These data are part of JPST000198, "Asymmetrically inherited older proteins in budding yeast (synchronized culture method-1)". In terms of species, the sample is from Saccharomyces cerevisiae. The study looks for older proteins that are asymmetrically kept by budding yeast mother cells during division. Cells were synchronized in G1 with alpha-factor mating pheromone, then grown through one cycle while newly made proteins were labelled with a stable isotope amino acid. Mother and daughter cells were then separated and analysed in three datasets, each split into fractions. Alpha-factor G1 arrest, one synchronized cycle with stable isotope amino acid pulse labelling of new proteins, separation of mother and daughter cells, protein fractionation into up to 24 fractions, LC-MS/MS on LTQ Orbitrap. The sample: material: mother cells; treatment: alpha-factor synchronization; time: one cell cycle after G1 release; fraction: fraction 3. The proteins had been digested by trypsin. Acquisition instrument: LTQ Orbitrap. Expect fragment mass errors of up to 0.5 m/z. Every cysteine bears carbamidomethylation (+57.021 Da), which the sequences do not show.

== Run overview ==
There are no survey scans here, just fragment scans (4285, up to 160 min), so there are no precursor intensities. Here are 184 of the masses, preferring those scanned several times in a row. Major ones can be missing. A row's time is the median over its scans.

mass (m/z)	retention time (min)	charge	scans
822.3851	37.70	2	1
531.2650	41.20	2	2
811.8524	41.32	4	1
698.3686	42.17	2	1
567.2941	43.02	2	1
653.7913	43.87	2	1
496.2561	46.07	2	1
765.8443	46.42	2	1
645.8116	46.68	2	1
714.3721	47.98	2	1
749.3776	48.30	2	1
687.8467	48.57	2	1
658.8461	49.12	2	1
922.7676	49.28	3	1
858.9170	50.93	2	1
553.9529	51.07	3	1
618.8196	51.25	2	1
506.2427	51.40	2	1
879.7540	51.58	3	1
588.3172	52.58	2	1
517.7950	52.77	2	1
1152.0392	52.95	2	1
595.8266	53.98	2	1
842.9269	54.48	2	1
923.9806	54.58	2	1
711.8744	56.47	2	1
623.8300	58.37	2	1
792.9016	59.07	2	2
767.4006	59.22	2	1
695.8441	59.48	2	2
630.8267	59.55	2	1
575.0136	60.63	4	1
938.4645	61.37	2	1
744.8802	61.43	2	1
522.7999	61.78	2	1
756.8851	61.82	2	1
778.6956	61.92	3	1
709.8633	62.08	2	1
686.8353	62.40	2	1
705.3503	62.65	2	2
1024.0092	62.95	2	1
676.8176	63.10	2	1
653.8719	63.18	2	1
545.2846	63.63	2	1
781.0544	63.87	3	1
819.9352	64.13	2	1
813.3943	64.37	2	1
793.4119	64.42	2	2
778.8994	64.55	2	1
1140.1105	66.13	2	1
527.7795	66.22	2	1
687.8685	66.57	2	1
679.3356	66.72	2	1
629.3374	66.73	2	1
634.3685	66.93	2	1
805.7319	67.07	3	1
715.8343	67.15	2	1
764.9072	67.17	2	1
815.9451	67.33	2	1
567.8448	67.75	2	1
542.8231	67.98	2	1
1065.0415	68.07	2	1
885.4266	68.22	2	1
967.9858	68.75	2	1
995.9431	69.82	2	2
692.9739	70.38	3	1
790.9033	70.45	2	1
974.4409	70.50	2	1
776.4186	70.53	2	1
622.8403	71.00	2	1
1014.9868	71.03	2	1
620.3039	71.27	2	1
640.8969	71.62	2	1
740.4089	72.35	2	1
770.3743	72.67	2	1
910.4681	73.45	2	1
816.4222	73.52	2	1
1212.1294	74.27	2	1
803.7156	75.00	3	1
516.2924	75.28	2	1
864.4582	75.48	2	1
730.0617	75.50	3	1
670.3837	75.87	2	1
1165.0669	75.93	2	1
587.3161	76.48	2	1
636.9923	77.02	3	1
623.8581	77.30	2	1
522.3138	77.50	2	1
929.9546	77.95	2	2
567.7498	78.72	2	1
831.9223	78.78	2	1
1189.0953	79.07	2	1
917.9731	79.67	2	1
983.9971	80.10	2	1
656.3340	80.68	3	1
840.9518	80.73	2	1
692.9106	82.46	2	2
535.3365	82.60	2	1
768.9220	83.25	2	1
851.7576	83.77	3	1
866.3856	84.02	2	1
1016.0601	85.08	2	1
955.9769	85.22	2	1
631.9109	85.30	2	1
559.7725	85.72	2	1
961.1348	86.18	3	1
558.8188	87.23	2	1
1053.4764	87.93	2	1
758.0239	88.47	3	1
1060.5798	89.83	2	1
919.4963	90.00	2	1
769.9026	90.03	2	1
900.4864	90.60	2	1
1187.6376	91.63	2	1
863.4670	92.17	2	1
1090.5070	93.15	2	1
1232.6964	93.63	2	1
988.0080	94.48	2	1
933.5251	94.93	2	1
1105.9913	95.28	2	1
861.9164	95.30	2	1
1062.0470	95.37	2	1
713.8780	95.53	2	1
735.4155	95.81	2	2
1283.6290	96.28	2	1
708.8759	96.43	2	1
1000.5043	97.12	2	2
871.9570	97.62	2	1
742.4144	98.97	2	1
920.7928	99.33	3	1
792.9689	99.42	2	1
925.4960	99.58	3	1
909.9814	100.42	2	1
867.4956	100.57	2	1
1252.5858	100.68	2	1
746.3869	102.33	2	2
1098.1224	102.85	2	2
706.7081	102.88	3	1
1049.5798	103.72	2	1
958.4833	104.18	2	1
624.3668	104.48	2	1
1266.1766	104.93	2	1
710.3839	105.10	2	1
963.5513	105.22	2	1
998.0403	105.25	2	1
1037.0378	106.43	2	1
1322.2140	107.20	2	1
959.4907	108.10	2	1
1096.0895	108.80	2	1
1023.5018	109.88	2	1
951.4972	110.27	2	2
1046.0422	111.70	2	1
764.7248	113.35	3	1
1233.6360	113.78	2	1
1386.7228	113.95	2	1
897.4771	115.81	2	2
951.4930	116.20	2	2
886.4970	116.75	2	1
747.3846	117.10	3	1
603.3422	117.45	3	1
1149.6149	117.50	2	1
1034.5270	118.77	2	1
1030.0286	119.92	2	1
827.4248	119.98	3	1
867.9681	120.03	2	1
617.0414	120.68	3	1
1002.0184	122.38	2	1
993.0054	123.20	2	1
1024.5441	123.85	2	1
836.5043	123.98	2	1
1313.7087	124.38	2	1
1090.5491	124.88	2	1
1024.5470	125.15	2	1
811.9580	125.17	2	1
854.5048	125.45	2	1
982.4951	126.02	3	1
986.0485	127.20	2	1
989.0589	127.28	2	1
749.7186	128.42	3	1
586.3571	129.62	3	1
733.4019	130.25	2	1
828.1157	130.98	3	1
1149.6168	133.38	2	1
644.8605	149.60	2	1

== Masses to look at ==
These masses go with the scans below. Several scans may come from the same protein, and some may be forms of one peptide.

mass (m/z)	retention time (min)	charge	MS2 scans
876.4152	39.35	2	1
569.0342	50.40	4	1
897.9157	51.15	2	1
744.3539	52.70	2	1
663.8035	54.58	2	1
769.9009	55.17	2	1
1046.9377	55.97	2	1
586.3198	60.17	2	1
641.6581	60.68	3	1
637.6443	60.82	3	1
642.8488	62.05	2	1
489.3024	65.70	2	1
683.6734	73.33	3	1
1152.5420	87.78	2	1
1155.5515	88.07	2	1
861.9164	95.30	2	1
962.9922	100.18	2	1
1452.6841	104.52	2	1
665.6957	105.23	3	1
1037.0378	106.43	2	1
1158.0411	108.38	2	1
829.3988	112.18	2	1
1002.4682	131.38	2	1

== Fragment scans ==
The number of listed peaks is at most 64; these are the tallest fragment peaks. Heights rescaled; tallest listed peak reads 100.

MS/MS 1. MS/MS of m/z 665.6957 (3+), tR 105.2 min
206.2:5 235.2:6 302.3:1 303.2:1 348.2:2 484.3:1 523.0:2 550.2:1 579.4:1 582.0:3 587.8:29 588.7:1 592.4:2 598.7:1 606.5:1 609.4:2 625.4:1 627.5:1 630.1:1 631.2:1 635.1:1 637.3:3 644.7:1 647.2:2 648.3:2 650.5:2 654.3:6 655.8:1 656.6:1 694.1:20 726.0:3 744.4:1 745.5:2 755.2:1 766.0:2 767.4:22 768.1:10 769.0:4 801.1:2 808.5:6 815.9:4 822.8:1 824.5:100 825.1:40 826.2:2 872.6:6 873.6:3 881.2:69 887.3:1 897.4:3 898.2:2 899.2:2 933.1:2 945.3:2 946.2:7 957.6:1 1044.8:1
Matches: not identified

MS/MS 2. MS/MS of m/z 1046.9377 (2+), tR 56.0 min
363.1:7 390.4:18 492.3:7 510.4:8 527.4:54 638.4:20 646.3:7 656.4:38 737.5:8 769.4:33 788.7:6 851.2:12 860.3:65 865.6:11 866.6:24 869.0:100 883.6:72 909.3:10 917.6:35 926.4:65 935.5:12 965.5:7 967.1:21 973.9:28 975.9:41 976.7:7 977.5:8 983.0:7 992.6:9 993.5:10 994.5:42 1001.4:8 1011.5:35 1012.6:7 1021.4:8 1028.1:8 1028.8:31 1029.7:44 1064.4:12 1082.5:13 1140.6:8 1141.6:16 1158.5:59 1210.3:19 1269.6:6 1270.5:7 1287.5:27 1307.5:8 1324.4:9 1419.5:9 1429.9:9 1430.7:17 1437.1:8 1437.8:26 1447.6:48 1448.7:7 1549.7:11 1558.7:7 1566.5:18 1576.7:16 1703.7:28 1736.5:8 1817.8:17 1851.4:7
Matches: {"AAVDCECEFQNLEHNEK": 0.99}
Peaks accounted for:
363.1 7 none
390.4 18 y3
492.3 7 none
510.4 8 y4-17
527.4 54 y4
638.4 20 y5-18
646.3 7 b6
656.4 38 y5
737.5 8 none
769.4 33 y6
788.7 6 y12(2+)
851.2 12 none
860.3 65 none
865.6 11 none
866.6 24 none
869.0 100 y13(2+)
883.6 72 y7
909.3 10 b15(2+)
917.6 35 none
926.4 65 y14(2+)
935.5 12 b8
965.5 7 none
967.1 21 y15-18(2+)
973.9 28 b16(2+)
975.9 41 y15(2+)
976.7 7 none
977.5 8 none
983.0 7 none
992.6 9 none
993.5 10 y8-18
994.5 42 y8-17
1001.4 8 none
1011.5 35 y8
1012.6 7 y8 iso1
1021.4 8 none
1028.1 8 none
1028.8 31 none
1029.7 44 none
1064.4 12 b9-18
1082.5 13 b9
1140.6 8 y9-18
1141.6 16 y9-17
1158.5 59 y9
1210.3 19 b10
1269.6 6 y10-18
1270.5 7 y10-17
1287.5 27 y10
1307.5 8 b11-17
1324.4 9 b11
1419.5 9 b12-18
1429.9 9 none
1430.7 17 y11-17
1437.1 8 none
1437.8 26 b12
1447.6 48 y11
1448.7 7 y11 iso1
1549.7 11 b13-17
1558.7 7 y12-18
1566.5 18 b13
1576.7 16 y12
1703.7 28 b14
1736.5 8 y13
1817.8 17 b15
1851.4 7 none

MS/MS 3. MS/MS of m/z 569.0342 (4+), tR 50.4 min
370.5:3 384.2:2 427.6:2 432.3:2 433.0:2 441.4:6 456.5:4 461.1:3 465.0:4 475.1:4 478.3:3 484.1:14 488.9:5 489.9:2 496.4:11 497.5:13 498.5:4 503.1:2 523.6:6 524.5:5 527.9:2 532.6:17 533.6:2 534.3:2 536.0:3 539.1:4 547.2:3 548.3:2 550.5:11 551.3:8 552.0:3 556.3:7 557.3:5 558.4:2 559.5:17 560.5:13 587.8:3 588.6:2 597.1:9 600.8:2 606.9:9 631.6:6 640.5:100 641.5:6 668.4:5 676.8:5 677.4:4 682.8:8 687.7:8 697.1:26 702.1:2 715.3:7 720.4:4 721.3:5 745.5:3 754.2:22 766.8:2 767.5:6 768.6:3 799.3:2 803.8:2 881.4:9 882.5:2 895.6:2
Matches: {"LDKVPDVNISEKEESEQEGK": 0.99}
Peaks accounted for:
370.5 3 none
384.2 2 none
427.6 2 none
432.3 2 none
433.0 2 none
441.4 6 none
456.5 4 none
461.1 3 none
465.0 4 none
475.1 4 none
478.3 3 none
484.1 14 none
488.9 5 none
489.9 2 none
496.4 11 none
497.5 13 none
498.5 4 none
503.1 2 none
523.6 6 none
524.5 5 none
527.9 2 none
532.6 17 none
533.6 2 none
534.3 2 none
536.0 3 none
539.1 4 none
547.2 3 none
548.3 2 none
550.5 11 none
551.3 8 none
552.0 3 none
556.3 7 none
557.3 5 none
558.4 2 none
559.5 17 none
560.5 13 none
587.8 3 none
588.6 2 none
597.1 9 y10(2+) or b11-18(2+)
600.8 2 none
606.9 9 y16(3+)
631.6 6 none
640.5 100 y11(2+)
641.5 6 none
668.4 5 b6
676.8 5 none
677.4 4 y6
682.8 8 none
687.7 8 none
697.1 26 y12(2+)
702.1 2 none
715.3 7 none
720.4 4 none
721.3 5 none
745.5 3 none
754.2 22 y13(2+)
766.8 2 none
767.5 6 b7
768.6 3 b7 iso1
799.3 2 none
803.8 2 none
881.4 9 b8
882.5 2 b8 iso1
895.6 2 none

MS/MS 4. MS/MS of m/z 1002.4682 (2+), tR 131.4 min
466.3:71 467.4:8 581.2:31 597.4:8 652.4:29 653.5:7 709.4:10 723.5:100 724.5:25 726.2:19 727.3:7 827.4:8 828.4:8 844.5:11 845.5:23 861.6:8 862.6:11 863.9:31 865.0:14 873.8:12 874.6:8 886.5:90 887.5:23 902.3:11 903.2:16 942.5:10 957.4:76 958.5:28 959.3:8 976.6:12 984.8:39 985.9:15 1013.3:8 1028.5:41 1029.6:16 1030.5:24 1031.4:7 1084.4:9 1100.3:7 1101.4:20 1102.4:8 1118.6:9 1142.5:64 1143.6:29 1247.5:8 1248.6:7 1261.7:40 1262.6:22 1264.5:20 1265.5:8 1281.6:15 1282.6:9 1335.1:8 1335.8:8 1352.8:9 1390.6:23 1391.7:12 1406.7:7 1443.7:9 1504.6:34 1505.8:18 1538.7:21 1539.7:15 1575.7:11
Matches: {"KLNKDETQSGYSTTEM(ox)R": 0.50, "something else": 0.50}
Peaks accounted for:
466.3 71 b4-18
467.4 8 b4-18 iso1
581.2 31 b5-18
597.4 8 none
652.4 29 none
653.5 7 none
709.4 10 none
723.5 100 none
724.5 25 none
726.2 19 none
727.3 7 none
827.4 8 none
828.4 8 none
844.5 11 none
845.5 23 none
861.6 8 none
862.6 11 none
863.9 31 none
865.0 14 none
873.8 12 none
874.6 8 none
886.5 90 none
887.5 23 none
902.3 11 none
903.2 16 y7
942.5 10 none
957.4 76 b8
958.5 28 b8 iso1
959.3 8 none
976.6 12 none
984.8 39 none
985.9 15 none
1013.3 8 none
1028.5 41 none
1029.6 16 none
1030.5 24 none
1031.4 7 none
1084.4 9 b10-17
1100.3 7 none
1101.4 20 b10
1102.4 8 b10 iso1
1118.6 9 none
1142.5 64 none
1143.6 29 none
1247.5 8 b11-17
1248.6 7 b11-17 iso1
1261.7 40 none
1262.6 22 none
1264.5 20 b11
1265.5 8 b11 iso1
1281.6 15 none
1282.6 9 none
1335.1 8 none
1335.8 8 none
1352.8 9 none
1390.6 23 none
1391.7 12 none
1406.7 7 none
1443.7 9 none
1504.6 34 none
1505.8 18 none
1538.7 21 none
1539.7 15 none
1575.7 11 none

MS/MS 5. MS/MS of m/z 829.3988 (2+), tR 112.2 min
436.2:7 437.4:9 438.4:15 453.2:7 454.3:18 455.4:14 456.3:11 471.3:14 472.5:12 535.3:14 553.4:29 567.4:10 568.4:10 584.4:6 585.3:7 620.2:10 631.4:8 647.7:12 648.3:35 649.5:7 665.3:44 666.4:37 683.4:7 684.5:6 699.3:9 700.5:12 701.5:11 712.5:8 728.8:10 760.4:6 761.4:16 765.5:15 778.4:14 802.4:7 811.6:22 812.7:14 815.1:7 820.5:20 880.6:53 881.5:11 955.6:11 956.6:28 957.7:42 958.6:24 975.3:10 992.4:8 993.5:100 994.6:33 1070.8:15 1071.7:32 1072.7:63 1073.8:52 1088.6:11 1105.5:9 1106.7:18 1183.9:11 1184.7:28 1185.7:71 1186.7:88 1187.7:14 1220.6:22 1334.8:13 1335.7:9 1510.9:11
Matches: {"CYNNIIDVIDSFGK": 0.99}
Peaks accounted for:
436.2 7 none
437.4 9 none
438.4 15 y4 or b3
453.2 7 none
454.3 18 none
455.4 14 none
456.3 11 none
471.3 14 none
472.5 12 none
535.3 14 b4-17 or y5-18
553.4 29 y5
567.4 10 none
568.4 10 none
584.4 6 none
585.3 7 none
620.2 10 none
631.4 8 none
647.7 12 none
648.3 35 b5-17
649.5 7 none
665.3 44 b5
666.4 37 none
683.4 7 none
684.5 6 none
699.3 9 none
700.5 12 none
701.5 11 none
712.5 8 none
728.8 10 none
760.4 6 b6-18
761.4 16 b6-17
765.5 15 y7
778.4 14 b6
802.4 7 none
811.6 22 none
812.7 14 none
815.1 7 none
820.5 20 p-18(2+)
880.6 53 y8
881.5 11 y8 iso1
955.6 11 none
956.6 28 none
957.7 42 none
958.6 24 none
975.3 10 none
992.4 8 b8
993.5 100 y9
994.6 33 y9 iso1
1070.8 15 none
1071.7 32 none
1072.7 63 none
1073.8 52 none
1088.6 11 b9-17 or y10-18
1105.5 9 b9
1106.7 18 y10
1183.9 11 none
1184.7 28 none
1185.7 71 none
1186.7 88 none
1187.7 14 none
1220.6 22 y11 or b10
1334.8 13 y12
1335.7 9 y12 iso1
1510.9 11 none

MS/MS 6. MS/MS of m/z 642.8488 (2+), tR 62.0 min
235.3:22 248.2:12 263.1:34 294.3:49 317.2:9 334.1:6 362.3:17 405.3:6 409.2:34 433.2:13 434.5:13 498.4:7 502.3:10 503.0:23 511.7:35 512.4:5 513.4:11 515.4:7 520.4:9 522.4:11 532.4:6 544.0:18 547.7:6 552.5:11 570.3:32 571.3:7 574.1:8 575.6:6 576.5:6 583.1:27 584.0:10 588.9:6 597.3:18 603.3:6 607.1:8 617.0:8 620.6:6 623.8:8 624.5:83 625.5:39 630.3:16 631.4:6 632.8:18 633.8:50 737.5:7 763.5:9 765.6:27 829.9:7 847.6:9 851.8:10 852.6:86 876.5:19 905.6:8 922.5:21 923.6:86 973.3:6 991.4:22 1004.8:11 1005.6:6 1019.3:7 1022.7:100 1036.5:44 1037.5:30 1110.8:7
Matches: {"YVVASQDIDLR(+6)": 0.99}
Peaks accounted for:
235.3 22 a2
248.2 12 none
263.1 34 b2
294.3 49 y2
317.2 9 none
334.1 6 a3
362.3 17 b3
405.3 6 a4
409.2 34 y3
433.2 13 b4
434.5 13 none
498.4 7 none
502.3 10 b5-18
503.0 23 y9-18(2+)
511.7 35 y9(2+)
512.4 5 none
513.4 11 none
515.4 7 none
520.4 9 b5
522.4 11 y4
532.4 6 none
544.0 18 none
547.7 6 none
552.5 11 y10-18(2+)
570.3 32 none
571.3 7 none
574.1 8 none
575.6 6 none
576.5 6 none
583.1 27 none
584.0 10 none
588.9 6 none
597.3 18 none
603.3 6 none
607.1 8 none
617.0 8 none
620.6 6 none
623.8 8 none
624.5 83 none
625.5 39 none
630.3 16 none
631.4 6 none
632.8 18 none
633.8 50 p-18(2+)
737.5 7 none
763.5 9 b7
765.6 27 y6
829.9 7 none
847.6 9 none
851.8 10 none
852.6 86 y7
876.5 19 b8
905.6 8 y8-18
922.5 21 none
923.6 86 y8
973.3 6 none
991.4 22 none
1004.8 11 none
1005.6 6 none
1019.3 7 none
1022.7 100 y9
1036.5 44 none
1037.5 30 none
1110.8 7 none

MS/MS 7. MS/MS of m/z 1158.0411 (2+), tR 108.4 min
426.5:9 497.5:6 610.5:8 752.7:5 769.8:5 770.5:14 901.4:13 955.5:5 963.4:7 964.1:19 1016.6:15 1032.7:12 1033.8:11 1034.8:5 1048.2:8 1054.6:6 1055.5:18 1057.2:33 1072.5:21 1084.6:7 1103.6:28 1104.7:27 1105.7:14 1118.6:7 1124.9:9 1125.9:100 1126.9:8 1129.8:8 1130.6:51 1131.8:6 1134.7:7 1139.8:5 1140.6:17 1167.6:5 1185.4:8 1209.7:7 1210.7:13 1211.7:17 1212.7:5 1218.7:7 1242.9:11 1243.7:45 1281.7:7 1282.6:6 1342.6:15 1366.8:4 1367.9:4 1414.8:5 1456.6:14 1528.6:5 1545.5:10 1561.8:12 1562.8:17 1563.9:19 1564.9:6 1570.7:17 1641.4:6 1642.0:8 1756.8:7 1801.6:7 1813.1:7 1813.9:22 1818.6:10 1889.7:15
Matches: {"MAWIGDANNVINDMCIACLK(+6)": 0.99}
Peaks accounted for:
426.5 9 y3
497.5 6 y4
610.5 8 y5
752.7 5 none
769.8 5 none
770.5 14 y6
901.4 13 y7
955.5 5 b9-18
963.4 7 none
964.1 19 y17(2+)
1016.6 15 y8
1032.7 12 none
1033.8 11 none
1034.8 5 none
1048.2 8 y18-18(2+)
1054.6 6 b10-18
1055.5 18 b10-17
1057.2 33 y18(2+)
1072.5 21 b10
1084.6 7 none
1103.6 28 none
1104.7 27 none
1105.7 14 none
1118.6 7 none
1124.9 9 none
1125.9 100 none
1126.9 8 none
1129.8 8 none
1130.6 51 y9
1131.8 6 y9 iso1
1134.7 7 none
1139.8 5 none
1140.6 17 none
1167.6 5 b11-18
1185.4 8 b11
1209.7 7 none
1210.7 13 none
1211.7 17 none
1212.7 5 none
1218.7 7 none
1242.9 11 none
1243.7 45 y10
1281.7 7 b12-18
1282.6 6 none
1342.6 15 y11
1366.8 4 none
1367.9 4 none
1414.8 5 b13
1456.6 14 y12
1528.6 5 b14-17
1545.5 10 b14
1561.8 12 none
1562.8 17 none
1563.9 19 none
1564.9 6 none
1570.7 17 y13
1641.4 6 none
1642.0 8 y14
1756.8 7 y15
1801.6 7 b16-17
1813.1 7 none
1813.9 22 y16
1818.6 10 b16
1889.7 15 b17

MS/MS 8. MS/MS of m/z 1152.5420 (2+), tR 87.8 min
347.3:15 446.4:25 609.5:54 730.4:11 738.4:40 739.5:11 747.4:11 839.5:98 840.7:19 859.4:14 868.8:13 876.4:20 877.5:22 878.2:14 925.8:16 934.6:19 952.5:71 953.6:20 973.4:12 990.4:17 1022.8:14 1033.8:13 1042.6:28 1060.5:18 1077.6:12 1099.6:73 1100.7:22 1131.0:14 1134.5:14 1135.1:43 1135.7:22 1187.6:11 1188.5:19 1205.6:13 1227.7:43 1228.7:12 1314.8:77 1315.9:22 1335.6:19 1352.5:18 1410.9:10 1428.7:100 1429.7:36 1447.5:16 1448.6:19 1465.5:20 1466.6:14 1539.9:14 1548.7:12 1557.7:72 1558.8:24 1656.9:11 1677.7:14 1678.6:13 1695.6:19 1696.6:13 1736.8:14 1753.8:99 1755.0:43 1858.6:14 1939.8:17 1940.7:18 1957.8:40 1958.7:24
Matches: {"GYSENPVENSQFLTEYVATR": 0.99}
Peaks accounted for:
347.3 15 y3
446.4 25 y4
609.5 54 y5
730.4 11 b7-17
738.4 40 y6
739.5 11 y6 iso1
747.4 11 b7
839.5 98 y7
840.7 19 y7 iso1
859.4 14 b8-17
868.8 13 none
876.4 20 b8
877.5 22 y15(2+)
878.2 14 none
925.8 16 none
934.6 19 y16(2+) or y8-18
952.5 71 y8
953.6 20 y8 iso1
973.4 12 b9-17
990.4 17 b9
1022.8 14 none
1033.8 13 none
1042.6 28 y18(2+)
1060.5 18 b10-17
1077.6 12 b10
1099.6 73 y9
1100.7 22 y9 iso1
1131.0 14 none
1134.5 14 none
1135.1 43 none
1135.7 22 none
1187.6 11 b11-18
1188.5 19 b11-17
1205.6 13 b11
1227.7 43 y10
1228.7 12 y10 iso1
1314.8 77 y11
1315.9 22 y11 iso1
1335.6 19 b12-17
1352.5 18 b12
1410.9 10 none
1428.7 100 y12
1429.7 36 y12 iso1
1447.5 16 none
1448.6 19 b13-17
1465.5 20 b13
1466.6 14 b13 iso1
1539.9 14 y13-18
1548.7 12 b14-18
1557.7 72 y13
1558.8 24 y13 iso1
1656.9 11 y14
1677.7 14 b15-18
1678.6 13 b15-18 iso1
1695.6 19 b15
1696.6 13 b15 iso1
1736.8 14 y15-17
1753.8 99 y15
1755.0 43 y15 iso1
1858.6 14 b16
1939.8 17 b17-18
1940.7 18 b17-18 iso1
1957.8 40 b17
1958.7 24 b17 iso1

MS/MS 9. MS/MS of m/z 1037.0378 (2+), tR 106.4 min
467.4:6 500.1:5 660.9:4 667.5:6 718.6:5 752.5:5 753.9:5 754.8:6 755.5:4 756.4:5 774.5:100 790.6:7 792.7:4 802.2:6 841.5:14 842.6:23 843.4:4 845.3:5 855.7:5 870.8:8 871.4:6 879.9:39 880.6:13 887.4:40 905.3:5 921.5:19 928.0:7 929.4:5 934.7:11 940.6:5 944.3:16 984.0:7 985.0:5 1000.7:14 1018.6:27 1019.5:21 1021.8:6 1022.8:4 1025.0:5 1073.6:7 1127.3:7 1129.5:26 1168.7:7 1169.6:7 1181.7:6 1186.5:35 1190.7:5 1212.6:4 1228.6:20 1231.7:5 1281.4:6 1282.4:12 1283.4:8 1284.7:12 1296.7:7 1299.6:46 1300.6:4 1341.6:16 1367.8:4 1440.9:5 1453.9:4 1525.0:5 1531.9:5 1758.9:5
Matches: {"AFNGDQVIVELLPQSEWK": 0.99}
Peaks accounted for:
467.4 6 none
500.1 5 none
660.9 4 none
667.5 6 none
718.6 5 none
752.5 5 none
753.9 5 none
754.8 6 none
755.5 4 none
756.4 5 y6-18
774.5 100 y6
790.6 7 none
792.7 4 none
802.2 6 none
841.5 14 none
842.6 23 y14(2+)
843.4 4 none
845.3 5 b8
855.7 5 none
870.8 8 none
871.4 6 none
879.9 39 none
880.6 13 none
887.4 40 y7
905.3 5 none
921.5 19 none
928.0 7 y16(2+)
929.4 5 none
934.7 11 none
940.6 5 none
944.3 16 b9
984.0 7 none
985.0 5 none
1000.7 14 y8
1018.6 27 none
1019.5 21 none
1021.8 6 none
1022.8 4 none
1025.0 5 none
1073.6 7 b10
1127.3 7 none
1129.5 26 y9
1168.7 7 b11-18
1169.6 7 none
1181.7 6 none
1186.5 35 b11
1190.7 5 none
1212.6 4 none
1228.6 20 y10
1231.7 5 none
1281.4 6 none
1282.4 12 none
1283.4 8 none
1284.7 12 none
1296.7 7 none
1299.6 46 b12
1300.6 4 b12 iso1
1341.6 16 y11
1367.8 4 none
1440.9 5 y12
1453.9 4 none
1525.0 5 none
1531.9 5 none
1758.9 5 none

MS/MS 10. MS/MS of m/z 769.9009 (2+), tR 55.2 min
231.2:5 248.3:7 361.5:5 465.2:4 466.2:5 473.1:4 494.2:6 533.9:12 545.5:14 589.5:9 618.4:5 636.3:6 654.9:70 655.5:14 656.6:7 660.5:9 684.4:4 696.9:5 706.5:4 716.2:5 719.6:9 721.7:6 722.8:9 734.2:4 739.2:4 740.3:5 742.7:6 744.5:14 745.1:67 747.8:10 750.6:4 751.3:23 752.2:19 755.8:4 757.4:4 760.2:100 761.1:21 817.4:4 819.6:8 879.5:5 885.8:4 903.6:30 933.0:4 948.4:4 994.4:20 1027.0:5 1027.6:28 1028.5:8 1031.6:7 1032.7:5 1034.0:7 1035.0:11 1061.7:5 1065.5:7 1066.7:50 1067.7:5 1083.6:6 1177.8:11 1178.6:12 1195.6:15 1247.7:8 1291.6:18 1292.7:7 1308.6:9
Matches: {"TELEYKDDALITK": 0.99}
Peaks accounted for:
231.2 5 none
248.3 7 y2
361.5 5 y3
465.2 4 none
466.2 5 none
473.1 4 b4
494.2 6 none
533.9 12 y9(2+)
545.5 14 y5
589.5 9 none
618.4 5 b5-18
636.3 6 b5
654.9 70 y11(2+)
655.5 14 none
656.6 7 none
660.5 9 y6
684.4 4 none
696.9 5 none
706.5 4 none
716.2 5 none
719.6 9 y12(2+)
721.7 6 none
722.8 9 none
734.2 4 none
739.2 4 none
740.3 5 none
742.7 6 none
744.5 14 none
745.1 67 none
747.8 10 none
750.6 4 none
751.3 23 none
752.2 19 none
755.8 4 none
757.4 4 y7-18
760.2 100 none
761.1 21 none
817.4 4 none
819.6 8 none
879.5 5 b7
885.8 4 none
903.6 30 y8
933.0 4 none
948.4 4 none
994.4 20 b8
1027.0 5 none
1027.6 28 none
1028.5 8 none
1031.6 7 none
1032.7 5 none
1034.0 7 none
1035.0 11 none
1061.7 5 none
1065.5 7 b9
1066.7 50 y9
1067.7 5 y9 iso1
1083.6 6 none
1177.8 11 y10-18
1178.6 12 b10
1195.6 15 y10
1247.7 8 none
1291.6 18 b11
1292.7 7 b11 iso1
1308.6 9 y11

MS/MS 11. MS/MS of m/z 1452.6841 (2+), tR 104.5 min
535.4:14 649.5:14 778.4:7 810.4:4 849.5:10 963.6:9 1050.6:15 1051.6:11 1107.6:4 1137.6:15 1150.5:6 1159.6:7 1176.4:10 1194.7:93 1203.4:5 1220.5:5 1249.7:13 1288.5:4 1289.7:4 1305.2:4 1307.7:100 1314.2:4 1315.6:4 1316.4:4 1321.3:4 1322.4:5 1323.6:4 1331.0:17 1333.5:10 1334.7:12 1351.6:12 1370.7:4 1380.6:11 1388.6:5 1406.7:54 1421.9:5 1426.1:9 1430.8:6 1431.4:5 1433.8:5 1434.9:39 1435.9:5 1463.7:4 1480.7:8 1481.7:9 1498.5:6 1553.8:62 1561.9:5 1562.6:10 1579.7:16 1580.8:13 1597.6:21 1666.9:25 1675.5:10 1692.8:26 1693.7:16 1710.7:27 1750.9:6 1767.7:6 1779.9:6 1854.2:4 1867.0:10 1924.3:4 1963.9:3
Matches: {"YNEFEGSPNSLLFVLGSSNAENPYQK": 0.99}
Peaks accounted for:
535.4 14 y4
649.5 14 y5
778.4 7 y6
810.4 4 b7-17
849.5 10 y7
963.6 9 y8
1050.6 15 y9
1051.6 11 y9 iso1
1107.6 4 b10-18
1137.6 15 y10
1150.5 6 none
1159.6 7 none
1176.4 10 none
1194.7 93 y11
1203.4 5 none
1220.5 5 b11-18
1249.7 13 y23(2+)
1288.5 4 none
1289.7 4 none
1305.2 4 y24-18(2+)
1307.7 100 y12
1314.2 4 y24(2+)
1315.6 4 none
1316.4 4 none
1321.3 4 none
1322.4 5 none
1323.6 4 none
1331.0 17 none
1333.5 10 b12-18
1334.7 12 b12-17
1351.6 12 b12
1370.7 4 none
1380.6 11 none
1388.6 5 none
1406.7 54 y13
1421.9 5 none
1426.1 9 none
1430.8 6 none
1431.4 5 none
1433.8 5 none
1434.9 39 none
1435.9 5 none
1463.7 4 none
1480.7 8 b13-18
1481.7 9 b13-17
1498.5 6 none
1553.8 62 y14
1561.9 5 none
1562.6 10 none
1579.7 16 b14-18
1580.8 13 none
1597.6 21 b14
1666.9 25 y15
1675.5 10 none
1692.8 26 b15-18
1693.7 16 b15-18 iso1
1710.7 27 b15
1750.9 6 b16-17
1767.7 6 b16
1779.9 6 y16
1854.2 4 none
1867.0 10 y17
1924.3 4 none
1963.9 3 none

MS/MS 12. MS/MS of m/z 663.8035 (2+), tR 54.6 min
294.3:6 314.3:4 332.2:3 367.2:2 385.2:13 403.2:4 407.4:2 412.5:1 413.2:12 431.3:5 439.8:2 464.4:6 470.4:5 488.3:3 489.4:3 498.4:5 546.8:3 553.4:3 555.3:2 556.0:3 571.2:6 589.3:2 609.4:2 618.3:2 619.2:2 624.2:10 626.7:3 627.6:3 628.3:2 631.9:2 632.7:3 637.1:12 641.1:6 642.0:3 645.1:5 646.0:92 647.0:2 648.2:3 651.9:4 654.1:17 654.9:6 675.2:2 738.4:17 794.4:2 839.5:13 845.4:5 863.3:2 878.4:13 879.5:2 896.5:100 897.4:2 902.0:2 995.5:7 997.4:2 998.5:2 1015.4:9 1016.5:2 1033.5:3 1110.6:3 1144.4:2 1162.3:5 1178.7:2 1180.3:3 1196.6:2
Matches: {"ESDVGTNCGLFK": 0.99}
Peaks accounted for:
294.3 6 y2
314.3 4 b3-18
332.2 3 b3
367.2 2 none
385.2 13 none
403.2 4 a4
407.4 2 y3
412.5 1 none
413.2 12 b4-18
431.3 5 b4
439.8 2 none
464.4 6 y4
470.4 5 b5-18
488.3 3 b5
489.4 3 none
498.4 5 y9(2+)
546.8 3 none
553.4 3 none
555.3 2 none
556.0 3 none
571.2 6 b6-18
589.3 2 b6
609.4 2 none
618.3 2 none
619.2 2 none
624.2 10 y5
626.7 3 none
627.6 3 none
628.3 2 none
631.9 2 none
632.7 3 none
637.1 12 none
641.1 6 none
642.0 3 none
645.1 5 none
646.0 92 none
647.0 2 none
648.2 3 none
651.9 4 none
654.1 17 none
654.9 6 none
675.2 2 none
738.4 17 y6
794.4 2 none
839.5 13 y7
845.4 5 b8-18
863.3 2 none
878.4 13 y8-18
879.5 2 none
896.5 100 y8
897.4 2 y8 iso1
902.0 2 none
995.5 7 y9
997.4 2 none
998.5 2 none
1015.4 9 b10-18
1016.5 2 none
1033.5 3 b10
1110.6 3 y10
1144.4 2 none
1162.3 5 none
1178.7 2 none
1180.3 3 none
1196.6 2 none

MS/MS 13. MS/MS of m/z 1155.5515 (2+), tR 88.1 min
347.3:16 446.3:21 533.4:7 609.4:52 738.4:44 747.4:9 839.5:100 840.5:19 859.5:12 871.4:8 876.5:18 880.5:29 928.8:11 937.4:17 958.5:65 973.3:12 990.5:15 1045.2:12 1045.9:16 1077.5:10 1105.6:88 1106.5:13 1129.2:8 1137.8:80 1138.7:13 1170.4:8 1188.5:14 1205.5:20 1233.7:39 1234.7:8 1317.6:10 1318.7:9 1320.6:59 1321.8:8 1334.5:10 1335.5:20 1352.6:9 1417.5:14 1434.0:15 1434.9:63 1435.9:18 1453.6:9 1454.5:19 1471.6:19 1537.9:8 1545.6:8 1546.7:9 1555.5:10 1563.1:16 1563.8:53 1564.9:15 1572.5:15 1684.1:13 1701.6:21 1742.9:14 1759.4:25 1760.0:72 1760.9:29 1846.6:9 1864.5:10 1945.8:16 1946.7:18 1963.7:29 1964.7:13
Relative to scan 8, the neutral mass is about 6.02 Da heavier. Shared peaks include scan 8's b7, b8, b9, b10, b11 and b12. Moved by the same mass: that scan's y8 to 958.5, y9 to 1105.6, y10 to 1233.7, y11 to 1320.6, y12 to 1434.9.
Matches: {"GYSENPVENSQFLTEYVATR(+6)": 0.90}
Peaks accounted for:
347.3 16 none
446.3 21 none
533.4 7 b5-18
609.4 52 none
738.4 44 none
747.4 9 b7
839.5 100 none
840.5 19 none
859.5 12 b8-17
871.4 8 none
876.5 18 b8
880.5 29 y15(2+)
928.8 11 none
937.4 17 y16(2+)
958.5 65 y8
973.3 12 b9-17
990.5 15 b9
1045.2 12 none
1045.9 16 y18(2+)
1077.5 10 b10
1105.6 88 y9
1106.5 13 y9 iso1
1129.2 8 none
1137.8 80 none
1138.7 13 none
1170.4 8 none
1188.5 14 b11-17
1205.5 20 b11
1233.7 39 y10
1234.7 8 y10 iso1
1317.6 10 none
1318.7 9 none
1320.6 59 y11
1321.8 8 y11 iso1
1334.5 10 b12-18
1335.5 20 b12-17
1352.6 9 b12
1417.5 14 none
1434.0 15 none
1434.9 63 y12
1435.9 18 y12 iso1
1453.6 9 none
1454.5 19 none
1471.6 19 none
1537.9 8 none
1545.6 8 y13-18
1546.7 9 y13-17
1555.5 10 none
1563.1 16 none
1563.8 53 y13
1564.9 15 y13 iso1
1572.5 15 none
1684.1 13 none
1701.6 21 none
1742.9 14 y15-17
1759.4 25 none
1760.0 72 y15
1760.9 29 y15 iso1
1846.6 9 none
1864.5 10 none
1945.8 16 none
1946.7 18 none
1963.7 29 none
1964.7 13 none

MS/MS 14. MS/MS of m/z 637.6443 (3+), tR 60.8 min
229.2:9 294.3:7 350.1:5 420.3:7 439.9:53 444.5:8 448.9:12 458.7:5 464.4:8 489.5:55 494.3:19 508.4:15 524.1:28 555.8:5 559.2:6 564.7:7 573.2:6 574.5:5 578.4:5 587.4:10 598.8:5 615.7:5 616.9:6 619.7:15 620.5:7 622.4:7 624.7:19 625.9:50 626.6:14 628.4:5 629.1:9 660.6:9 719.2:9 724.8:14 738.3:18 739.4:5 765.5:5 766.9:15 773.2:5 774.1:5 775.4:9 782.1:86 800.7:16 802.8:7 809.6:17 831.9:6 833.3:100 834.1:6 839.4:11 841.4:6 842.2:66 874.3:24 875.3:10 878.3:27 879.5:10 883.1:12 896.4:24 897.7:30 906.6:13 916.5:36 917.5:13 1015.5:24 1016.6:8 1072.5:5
Relative to scan 12, the neutral mass is about 584.32 Da heavier. The peaks in common include that scan's y2, y4, y6, y7 and y8. Moved by the same mass: scan 12's b3 to 916.5 (b8 here), b4 to 1015.5 (b9 here), b5 to 1072.5 (b10 here).
Matches: {"VEDLKESDVGTNCGLFK": 0.99}
Peaks accounted for:
229.2 9 b2
294.3 7 y2
350.1 5 none
420.3 7 y7(2+)
439.9 53 y8-18(2+)
444.5 8 none
448.9 12 y8(2+)
458.7 5 b8(2+)
464.4 8 y4
489.5 55 y9-18(2+)
494.3 19 none
508.4 15 b9(2+)
524.1 28 none
555.8 5 y10(2+)
559.2 6 none
564.7 7 none
573.2 6 none
574.5 5 none
578.4 5 b11-18(2+)
587.4 10 b11(2+)
598.8 5 none
615.7 5 none
616.9 6 none
619.7 15 none
620.5 7 none
622.4 7 none
624.7 19 none
625.9 50 none
626.6 14 none
628.4 5 none
629.1 9 none
660.6 9 none
719.2 9 none
724.8 14 b13(2+)
738.3 18 y6
739.4 5 y6 iso1
765.5 5 none
766.9 15 none
773.2 5 none
774.1 5 none
775.4 9 y14-18(2+)
782.1 86 none
800.7 16 none
802.8 7 none
809.6 17 b15(2+)
831.9 6 none
833.3 100 none
834.1 6 none
839.4 11 y7
841.4 6 none
842.2 66 y15(2+)
874.3 24 none
875.3 10 none
878.3 27 none
879.5 10 none
883.1 12 b16(2+)
896.4 24 y8
897.7 30 y16-18(2+)
906.6 13 y16(2+)
916.5 36 b8
917.5 13 b8 iso1
1015.5 24 b9
1016.6 8 b9 iso1
1072.5 5 b10

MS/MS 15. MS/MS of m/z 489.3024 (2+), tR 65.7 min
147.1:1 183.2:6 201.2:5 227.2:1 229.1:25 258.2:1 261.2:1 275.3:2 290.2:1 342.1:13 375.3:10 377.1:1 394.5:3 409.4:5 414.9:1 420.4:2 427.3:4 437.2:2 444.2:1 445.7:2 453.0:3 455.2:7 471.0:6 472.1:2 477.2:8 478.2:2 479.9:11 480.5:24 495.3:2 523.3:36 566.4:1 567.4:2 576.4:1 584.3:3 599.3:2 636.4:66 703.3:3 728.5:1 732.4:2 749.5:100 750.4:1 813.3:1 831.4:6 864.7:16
Matches: {"IDIIELQK(+6)": 0.99}
Peaks accounted for:
147.1 1 none
183.2 6 none
201.2 5 a2
227.2 1 none
229.1 25 b2
258.2 1 none
261.2 1 none
275.3 2 none
290.2 1 none
342.1 13 b3
375.3 10 y6(2+)
377.1 1 none
394.5 3 y3
409.4 5 none
414.9 1 none
420.4 2 none
427.3 4 a4
437.2 2 b4-18
444.2 1 none
445.7 2 none
453.0 3 none
455.2 7 b4
471.0 6 none
472.1 2 none
477.2 8 none
478.2 2 none
479.9 11 none
480.5 24 p-18(2+)
495.3 2 none
523.3 36 y4
566.4 1 none
567.4 2 none
576.4 1 none
584.3 3 b5
599.3 2 none
636.4 66 y5
703.3 3 none
728.5 1 none
732.4 2 y6-17
749.5 100 y6
750.4 1 y6 iso1
813.3 1 none
831.4 6 none
864.7 16 y7

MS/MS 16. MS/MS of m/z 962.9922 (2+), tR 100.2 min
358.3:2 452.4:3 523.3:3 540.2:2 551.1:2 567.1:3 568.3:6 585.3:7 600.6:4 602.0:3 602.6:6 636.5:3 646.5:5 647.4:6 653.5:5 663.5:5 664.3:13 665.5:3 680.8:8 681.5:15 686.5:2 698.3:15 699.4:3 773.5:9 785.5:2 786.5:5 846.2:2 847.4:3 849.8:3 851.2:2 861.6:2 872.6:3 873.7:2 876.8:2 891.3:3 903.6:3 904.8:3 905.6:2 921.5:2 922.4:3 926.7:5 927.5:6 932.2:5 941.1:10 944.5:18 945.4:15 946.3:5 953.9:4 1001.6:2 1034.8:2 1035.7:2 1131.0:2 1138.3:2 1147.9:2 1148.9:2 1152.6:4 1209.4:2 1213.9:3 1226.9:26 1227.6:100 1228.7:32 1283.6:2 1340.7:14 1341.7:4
Matches: {"INNNEIPEEVSSFWLK(+6)": 0.99}
Peaks accounted for:
358.3 2 none
452.4 3 y3
523.3 3 none
540.2 2 none
551.1 2 none
567.1 3 none
568.3 6 b5-17
585.3 7 b5
600.6 4 none
602.0 3 none
602.6 6 none
636.5 3 none
646.5 5 none
647.4 6 none
653.5 5 none
663.5 5 none
664.3 13 none
665.5 3 none
680.8 8 none
681.5 15 b6-17
686.5 2 y5
698.3 15 b6
699.4 3 b6 iso1
773.5 9 y6
785.5 2 none
786.5 5 none
846.2 2 none
847.4 3 none
849.8 3 none
851.2 2 none
861.6 2 none
872.6 3 y7
873.7 2 none
876.8 2 none
891.3 3 none
903.6 3 none
904.8 3 none
905.6 2 none
921.5 2 none
922.4 3 none
926.7 5 none
927.5 6 none
932.2 5 none
941.1 10 none
944.5 18 none
945.4 15 none
946.3 5 none
953.9 4 none
1001.6 2 y8
1034.8 2 none
1035.7 2 none
1131.0 2 none
1138.3 2 none
1147.9 2 none
1148.9 2 none
1152.6 4 b10
1209.4 2 none
1213.9 3 none
1226.9 26 none
1227.6 100 y10
1228.7 32 y10 iso1
1283.6 2 none
1340.7 14 y11
1341.7 4 y11 iso1

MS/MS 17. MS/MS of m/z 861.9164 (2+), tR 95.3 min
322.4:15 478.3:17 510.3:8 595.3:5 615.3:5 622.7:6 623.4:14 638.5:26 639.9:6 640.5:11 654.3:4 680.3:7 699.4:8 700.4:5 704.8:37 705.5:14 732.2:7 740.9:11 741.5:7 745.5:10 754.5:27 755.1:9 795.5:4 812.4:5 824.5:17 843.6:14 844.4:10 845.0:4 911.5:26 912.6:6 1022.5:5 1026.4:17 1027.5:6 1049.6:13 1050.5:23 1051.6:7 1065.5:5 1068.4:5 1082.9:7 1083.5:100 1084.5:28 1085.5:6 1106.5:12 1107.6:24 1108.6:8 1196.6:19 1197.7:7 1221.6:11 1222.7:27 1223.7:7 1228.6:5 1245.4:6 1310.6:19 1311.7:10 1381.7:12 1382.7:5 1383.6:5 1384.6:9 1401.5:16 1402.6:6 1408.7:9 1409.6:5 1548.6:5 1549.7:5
Matches: {"LEVANLGDSWCGVFR": 0.99}
Peaks accounted for:
322.4 15 y2
478.3 17 y4
510.3 8 b5-17
595.3 5 none
615.3 5 none
622.7 6 none
623.4 14 b6-17
638.5 26 y5
639.9 6 none
640.5 11 b6
654.3 4 none
680.3 7 none
699.4 8 none
700.4 5 none
704.8 37 none
705.5 14 none
732.2 7 none
740.9 11 y13(2+)
741.5 7 none
745.5 10 none
754.5 27 none
755.1 9 none
795.5 4 b8-17
812.4 5 b8
824.5 17 y6
843.6 14 none
844.4 10 none
845.0 4 none
911.5 26 y7
912.6 6 y7 iso1
1022.5 5 none
1026.4 17 y8
1027.5 6 y8 iso1
1049.6 13 none
1050.5 23 none
1051.6 7 none
1065.5 5 y9-18
1068.4 5 none
1082.9 7 none
1083.5 100 y9
1084.5 28 y9 iso1
1085.5 6 b10
1106.5 12 none
1107.6 24 none
1108.6 8 none
1196.6 19 y10
1197.7 7 y10 iso1
1221.6 11 none
1222.7 27 none
1223.7 7 none
1228.6 5 b11-17
1245.4 6 none
1310.6 19 y11
1311.7 10 y11 iso1
1381.7 12 y12
1382.7 5 y12 iso1
1383.6 5 b13-18
1384.6 9 b13-17
1401.5 16 none
1402.6 6 none
1408.7 9 none
1409.6 5 none
1548.6 5 none
1549.7 5 none

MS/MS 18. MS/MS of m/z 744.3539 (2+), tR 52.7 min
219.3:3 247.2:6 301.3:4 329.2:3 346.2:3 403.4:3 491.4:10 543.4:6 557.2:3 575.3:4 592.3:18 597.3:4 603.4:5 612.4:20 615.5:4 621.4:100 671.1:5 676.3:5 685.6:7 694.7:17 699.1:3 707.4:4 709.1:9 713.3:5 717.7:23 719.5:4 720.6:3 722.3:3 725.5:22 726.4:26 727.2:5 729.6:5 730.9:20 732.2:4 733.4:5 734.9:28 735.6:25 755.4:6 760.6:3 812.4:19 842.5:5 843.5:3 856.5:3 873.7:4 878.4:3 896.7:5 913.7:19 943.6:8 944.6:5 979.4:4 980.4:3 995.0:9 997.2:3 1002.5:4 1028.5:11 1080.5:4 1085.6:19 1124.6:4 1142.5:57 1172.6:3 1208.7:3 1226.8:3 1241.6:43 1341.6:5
Matches: {"FVVGGDTGYTTQDK": 0.99}
Peaks accounted for:
219.3 3 a2
247.2 6 b2
301.3 4 none
329.2 3 b3-17
346.2 3 b3
403.4 3 b4
491.4 10 y4
543.4 6 y10(2+)
557.2 3 none
575.3 4 none
592.3 18 y5
597.3 4 none
603.4 5 none
612.4 20 y12-18(2+)
615.5 4 none
621.4 100 y12(2+)
671.1 5 none
676.3 5 b7
685.6 7 none
694.7 17 none
699.1 3 none
707.4 4 none
709.1 9 none
713.3 5 none
717.7 23 none
719.5 4 none
720.6 3 none
722.3 3 none
725.5 22 none
726.4 26 none
727.2 5 none
729.6 5 none
730.9 20 none
732.2 4 none
733.4 5 b8
734.9 28 none
735.6 25 none
755.4 6 y6
760.6 3 none
812.4 19 y7
842.5 5 none
843.5 3 none
856.5 3 none
873.7 4 none
878.4 3 b9-18
896.7 5 none
913.7 19 none
943.6 8 none
944.6 5 none
979.4 4 b10-18
980.4 3 none
995.0 9 none
997.2 3 none
1002.5 4 none
1028.5 11 y9
1080.5 4 b11-18
1085.6 19 y10
1124.6 4 y11-18
1142.5 57 y11
1172.6 3 none
1208.7 3 b12-18
1226.8 3 none
1241.6 43 y12
1341.6 5 b13

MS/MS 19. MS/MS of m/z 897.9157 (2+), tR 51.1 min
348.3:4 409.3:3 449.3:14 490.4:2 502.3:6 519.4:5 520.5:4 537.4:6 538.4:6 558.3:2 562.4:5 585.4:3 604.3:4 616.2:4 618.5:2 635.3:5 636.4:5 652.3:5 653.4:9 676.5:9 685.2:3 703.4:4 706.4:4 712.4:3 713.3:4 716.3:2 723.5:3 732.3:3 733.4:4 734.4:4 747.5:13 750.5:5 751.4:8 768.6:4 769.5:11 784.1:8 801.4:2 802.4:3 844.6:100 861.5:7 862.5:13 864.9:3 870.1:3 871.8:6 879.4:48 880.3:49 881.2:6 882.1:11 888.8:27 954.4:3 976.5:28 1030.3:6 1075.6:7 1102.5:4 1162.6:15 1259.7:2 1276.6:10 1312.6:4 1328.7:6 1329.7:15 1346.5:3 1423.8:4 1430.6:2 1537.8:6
Matches: {"QENFNSVNDANITSNK": 0.99}
Peaks accounted for:
348.3 4 y3
409.3 3 none
449.3 14 y4
490.4 2 none
502.3 6 b4-17
519.4 5 none
520.5 4 none
537.4 6 none
538.4 6 y10(2+)
558.3 2 none
562.4 5 y5
585.4 3 none
604.3 4 none
616.2 4 b5-17
618.5 2 none
635.3 5 none
636.4 5 none
652.3 5 none
653.4 9 none
676.5 9 y6
685.2 3 none
703.4 4 none
706.4 4 none
712.4 3 y13(2+)
713.3 4 none
716.3 2 none
723.5 3 none
732.3 3 none
733.4 4 none
734.4 4 none
747.5 13 y7
750.5 5 none
751.4 8 none
768.6 4 none
769.5 11 y14(2+)
784.1 8 none
801.4 2 b7-18
802.4 3 b7-17
844.6 100 none
861.5 7 none
862.5 13 y8
864.9 3 none
870.1 3 none
871.8 6 none
879.4 48 none
880.3 49 none
881.2 6 none
882.1 11 none
888.8 27 p-18(2+)
954.4 3 none
976.5 28 y9
1030.3 6 none
1075.6 7 y10
1102.5 4 b10-17
1162.6 15 y11
1259.7 2 y12-17
1276.6 10 y12
1312.6 4 none
1328.7 6 b12-18
1329.7 15 b12-17
1346.5 3 b12
1423.8 4 y13
1430.6 2 b13-17
1537.8 6 y14

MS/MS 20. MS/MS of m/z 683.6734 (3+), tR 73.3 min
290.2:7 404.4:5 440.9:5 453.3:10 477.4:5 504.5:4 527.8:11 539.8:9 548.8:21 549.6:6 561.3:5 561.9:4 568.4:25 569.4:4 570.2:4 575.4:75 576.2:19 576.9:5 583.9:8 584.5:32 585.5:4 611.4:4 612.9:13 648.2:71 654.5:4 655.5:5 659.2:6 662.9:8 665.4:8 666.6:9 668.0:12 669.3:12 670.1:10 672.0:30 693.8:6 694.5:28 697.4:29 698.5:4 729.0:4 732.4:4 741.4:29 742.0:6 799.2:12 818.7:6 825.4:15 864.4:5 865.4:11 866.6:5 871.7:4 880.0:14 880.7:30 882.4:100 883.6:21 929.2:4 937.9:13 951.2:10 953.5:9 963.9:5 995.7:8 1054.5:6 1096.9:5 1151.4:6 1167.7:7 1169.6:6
Matches: {"IIILDEADSM(ox)TADAQSALR": 0.75, "something else": 0.25}
Peaks accounted for:
290.2 7 none
404.4 5 none
440.9 5 none
453.3 10 b4
477.4 5 none
504.5 4 none
527.8 11 none
539.8 9 none
548.8 21 none
549.6 6 none
561.3 5 none
561.9 4 none
568.4 25 b5
569.4 4 b5 iso1
570.2 4 none
575.4 75 none
576.2 19 none
576.9 5 none
583.9 8 y11(2+)
584.5 32 none
585.5 4 none
611.4 4 none
612.9 13 none
648.2 71 none
654.5 4 none
655.5 5 none
659.2 6 none
662.9 8 none
665.4 8 none
666.6 9 none
668.0 12 y13-18(2+)
669.3 12 none
670.1 10 none
672.0 30 none
693.8 6 none
694.5 28 none
697.4 29 b6
698.5 4 b6 iso1
729.0 4 none
732.4 4 none
741.4 29 y14(2+)
742.0 6 none
799.2 12 y15(2+)
818.7 6 none
825.4 15 none
864.4 5 none
865.4 11 b8-18
866.6 5 b8-18 iso1
871.7 4 none
880.0 14 none
880.7 30 none
882.4 100 none
883.6 21 none
929.2 4 none
937.9 13 b18(2+)
951.2 10 none
953.5 9 none
963.9 5 none
995.7 8 none
1054.5 6 none
1096.9 5 none
1151.4 6 none
1167.7 7 none
1169.6 6 none

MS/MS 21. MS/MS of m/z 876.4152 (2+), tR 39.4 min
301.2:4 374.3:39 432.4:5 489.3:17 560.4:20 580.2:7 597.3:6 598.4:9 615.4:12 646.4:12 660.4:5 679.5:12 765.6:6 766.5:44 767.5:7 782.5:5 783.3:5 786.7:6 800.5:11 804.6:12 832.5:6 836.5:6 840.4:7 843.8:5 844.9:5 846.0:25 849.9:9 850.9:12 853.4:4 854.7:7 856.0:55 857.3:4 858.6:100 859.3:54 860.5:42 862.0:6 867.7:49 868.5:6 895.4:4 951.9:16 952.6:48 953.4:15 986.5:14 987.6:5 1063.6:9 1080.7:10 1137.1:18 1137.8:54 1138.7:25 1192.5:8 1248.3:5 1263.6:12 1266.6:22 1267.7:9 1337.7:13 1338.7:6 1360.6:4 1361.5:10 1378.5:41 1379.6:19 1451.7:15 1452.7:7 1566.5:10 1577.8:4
Matches: none found

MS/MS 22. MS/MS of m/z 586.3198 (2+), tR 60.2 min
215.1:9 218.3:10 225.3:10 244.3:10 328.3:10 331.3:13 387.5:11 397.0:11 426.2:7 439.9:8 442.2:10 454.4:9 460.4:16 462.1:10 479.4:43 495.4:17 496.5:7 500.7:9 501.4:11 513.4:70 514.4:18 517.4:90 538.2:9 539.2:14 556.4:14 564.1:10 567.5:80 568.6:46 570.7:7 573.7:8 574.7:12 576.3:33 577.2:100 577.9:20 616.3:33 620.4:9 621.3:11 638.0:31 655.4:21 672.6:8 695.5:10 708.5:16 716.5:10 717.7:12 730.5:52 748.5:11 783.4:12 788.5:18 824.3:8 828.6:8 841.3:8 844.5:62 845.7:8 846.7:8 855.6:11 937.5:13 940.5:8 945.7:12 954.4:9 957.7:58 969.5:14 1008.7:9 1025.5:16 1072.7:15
Matches: {"VDLNNVGEIAK": 0.99}
Peaks accounted for:
215.1 9 b2
218.3 10 y2
225.3 10 none
244.3 10 none
328.3 10 b3
331.3 13 y3
387.5 11 none
397.0 11 none
426.2 7 none
439.9 8 none
442.2 10 b4
454.4 9 none
460.4 16 y4
462.1 10 none
479.4 43 y9(2+)
495.4 17 none
496.5 7 none
500.7 9 none
501.4 11 none
513.4 70 none
514.4 18 none
517.4 90 y5
538.2 9 none
539.2 14 none
556.4 14 b5
564.1 10 none
567.5 80 none
568.6 46 none
570.7 7 none
573.7 8 none
574.7 12 none
576.3 33 none
577.2 100 p-18(2+)
577.9 20 none
616.3 33 y6
620.4 9 none
621.3 11 none
638.0 31 none
655.4 21 b6
672.6 8 none
695.5 10 none
708.5 16 none
716.5 10 none
717.7 12 none
730.5 52 y7
748.5 11 none
783.4 12 none
788.5 18 none
824.3 8 b8-17
828.6 8 none
841.3 8 none
844.5 62 y8
845.7 8 none
846.7 8 none
855.6 11 none
937.5 13 b9-17
940.5 8 y9-17
945.7 12 none
954.4 9 none
957.7 58 y9
969.5 14 none
1008.7 9 none
1025.5 16 b10
1072.7 15 y10

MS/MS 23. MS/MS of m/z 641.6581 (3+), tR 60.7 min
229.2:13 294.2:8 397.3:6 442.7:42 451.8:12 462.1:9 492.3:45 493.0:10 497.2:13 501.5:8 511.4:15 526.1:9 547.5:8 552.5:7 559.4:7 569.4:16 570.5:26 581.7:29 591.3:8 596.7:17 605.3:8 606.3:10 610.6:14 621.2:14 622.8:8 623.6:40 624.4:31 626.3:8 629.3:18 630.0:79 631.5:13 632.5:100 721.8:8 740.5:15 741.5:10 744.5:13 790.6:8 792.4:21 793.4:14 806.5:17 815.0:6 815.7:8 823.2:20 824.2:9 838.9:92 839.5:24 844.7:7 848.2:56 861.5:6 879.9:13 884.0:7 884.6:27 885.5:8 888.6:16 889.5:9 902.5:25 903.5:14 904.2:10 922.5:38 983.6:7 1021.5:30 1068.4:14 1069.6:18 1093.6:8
Matches: {"VEDLK(+6)ESDVGTNCGLFK(+6)": 0.98}
Peaks accounted for:
229.2 13 b2
294.2 8 none
397.3 6 none
442.7 42 none
451.8 12 y8(2+)
462.1 9 b8(2+)
492.3 45 none
493.0 10 none
497.2 13 none
501.5 8 y9(2+)
511.4 15 b9(2+)
526.1 9 none
547.5 8 none
552.5 7 none
559.4 7 none
569.4 16 none
570.5 26 none
581.7 29 none
591.3 8 b5
596.7 17 none
605.3 8 none
606.3 10 none
610.6 14 none
621.2 14 none
622.8 8 none
623.6 40 none
624.4 31 none
626.3 8 none
629.3 18 none
630.0 79 none
631.5 13 none
632.5 100 none
721.8 8 none
740.5 15 none
741.5 10 none
744.5 13 y6
790.6 8 y14(2+)
792.4 21 none
793.4 14 none
806.5 17 none
815.0 6 none
815.7 8 none
823.2 20 none
824.2 9 none
838.9 92 none
839.5 24 none
844.7 7 none
848.2 56 y15(2+)
861.5 6 none
879.9 13 none
884.0 7 none
884.6 27 none
885.5 8 none
888.6 16 none
889.5 9 none
902.5 25 y8
903.5 14 y8 iso1
904.2 10 none
922.5 38 b8
983.6 7 y9-18
1021.5 30 b9
1068.4 14 none
1069.6 18 none
1093.6 8 none

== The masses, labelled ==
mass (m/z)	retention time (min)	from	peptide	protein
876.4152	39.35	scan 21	not assigned	-
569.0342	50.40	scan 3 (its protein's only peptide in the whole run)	LDKVPDVNISEKEESEQEGK	OXR1 (rests on one peptide)
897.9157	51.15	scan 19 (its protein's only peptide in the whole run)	QENFNSVNDANITSNK	SSN2 (rests on one peptide)
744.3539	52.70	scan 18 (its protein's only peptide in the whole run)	FVVGGDTGYTTQDK	VRP1 (rests on one peptide)
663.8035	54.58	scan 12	ESDVGTNCGLFK	CCT3
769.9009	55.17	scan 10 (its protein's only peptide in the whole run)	TELEYKDDALITK	RMT2 (rests on one peptide)
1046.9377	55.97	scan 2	AAVDCECEFQNLEHNEK	YPR148C
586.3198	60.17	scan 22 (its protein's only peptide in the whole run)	VDLNNVGEIAK	NTH1 (rests on one peptide)
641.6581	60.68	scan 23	VEDLK(+6)ESDVGTNCGLFK(+6)	CCT3
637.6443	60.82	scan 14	VEDLKESDVGTNCGLFK	CCT3
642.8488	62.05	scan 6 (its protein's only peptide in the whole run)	YVVASQDIDLR(+6)	UTP23 (rests on one peptide)
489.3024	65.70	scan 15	IDIIELQK(+6)	FAS1
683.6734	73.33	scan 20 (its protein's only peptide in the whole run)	IIILDEADSM(ox)TADAQSALR (uncertain)	RFC2, if the peptide is right (rests on one peptide)
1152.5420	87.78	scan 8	GYSENPVENSQFLTEYVATR	SLT2
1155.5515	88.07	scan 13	GYSENPVENSQFLTEYVATR(+6)	SLT2
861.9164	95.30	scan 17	LEVANLGDSWCGVFR	PTC7
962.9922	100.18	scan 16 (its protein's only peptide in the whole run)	INNNEIPEEVSSFWLK(+6)	GYL1 (rests on one peptide)
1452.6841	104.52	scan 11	YNEFEGSPNSLLFVLGSSNAENPYQK	SPT16
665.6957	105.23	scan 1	not assigned	-
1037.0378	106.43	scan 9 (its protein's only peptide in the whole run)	AFNGDQVIVELLPQSEWK	DIS3 (rests on one peptide)
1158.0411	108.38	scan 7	MAWIGDANNVINDMCIACLK(+6)	ARG3
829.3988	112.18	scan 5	CYNNIIDVIDSFGK	BUD3
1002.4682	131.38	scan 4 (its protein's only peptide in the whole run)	KLNKDETQSGYSTTEM(ox)R (uncertain)	GIP1, if the peptide is right (rests on one peptide)

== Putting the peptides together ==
- Scans 12, 14 and 23: 2 peptides of T-complex protein 1 subunit gamma (CCT3, P39077). These scans cover residues 340-356 of its 534 residues.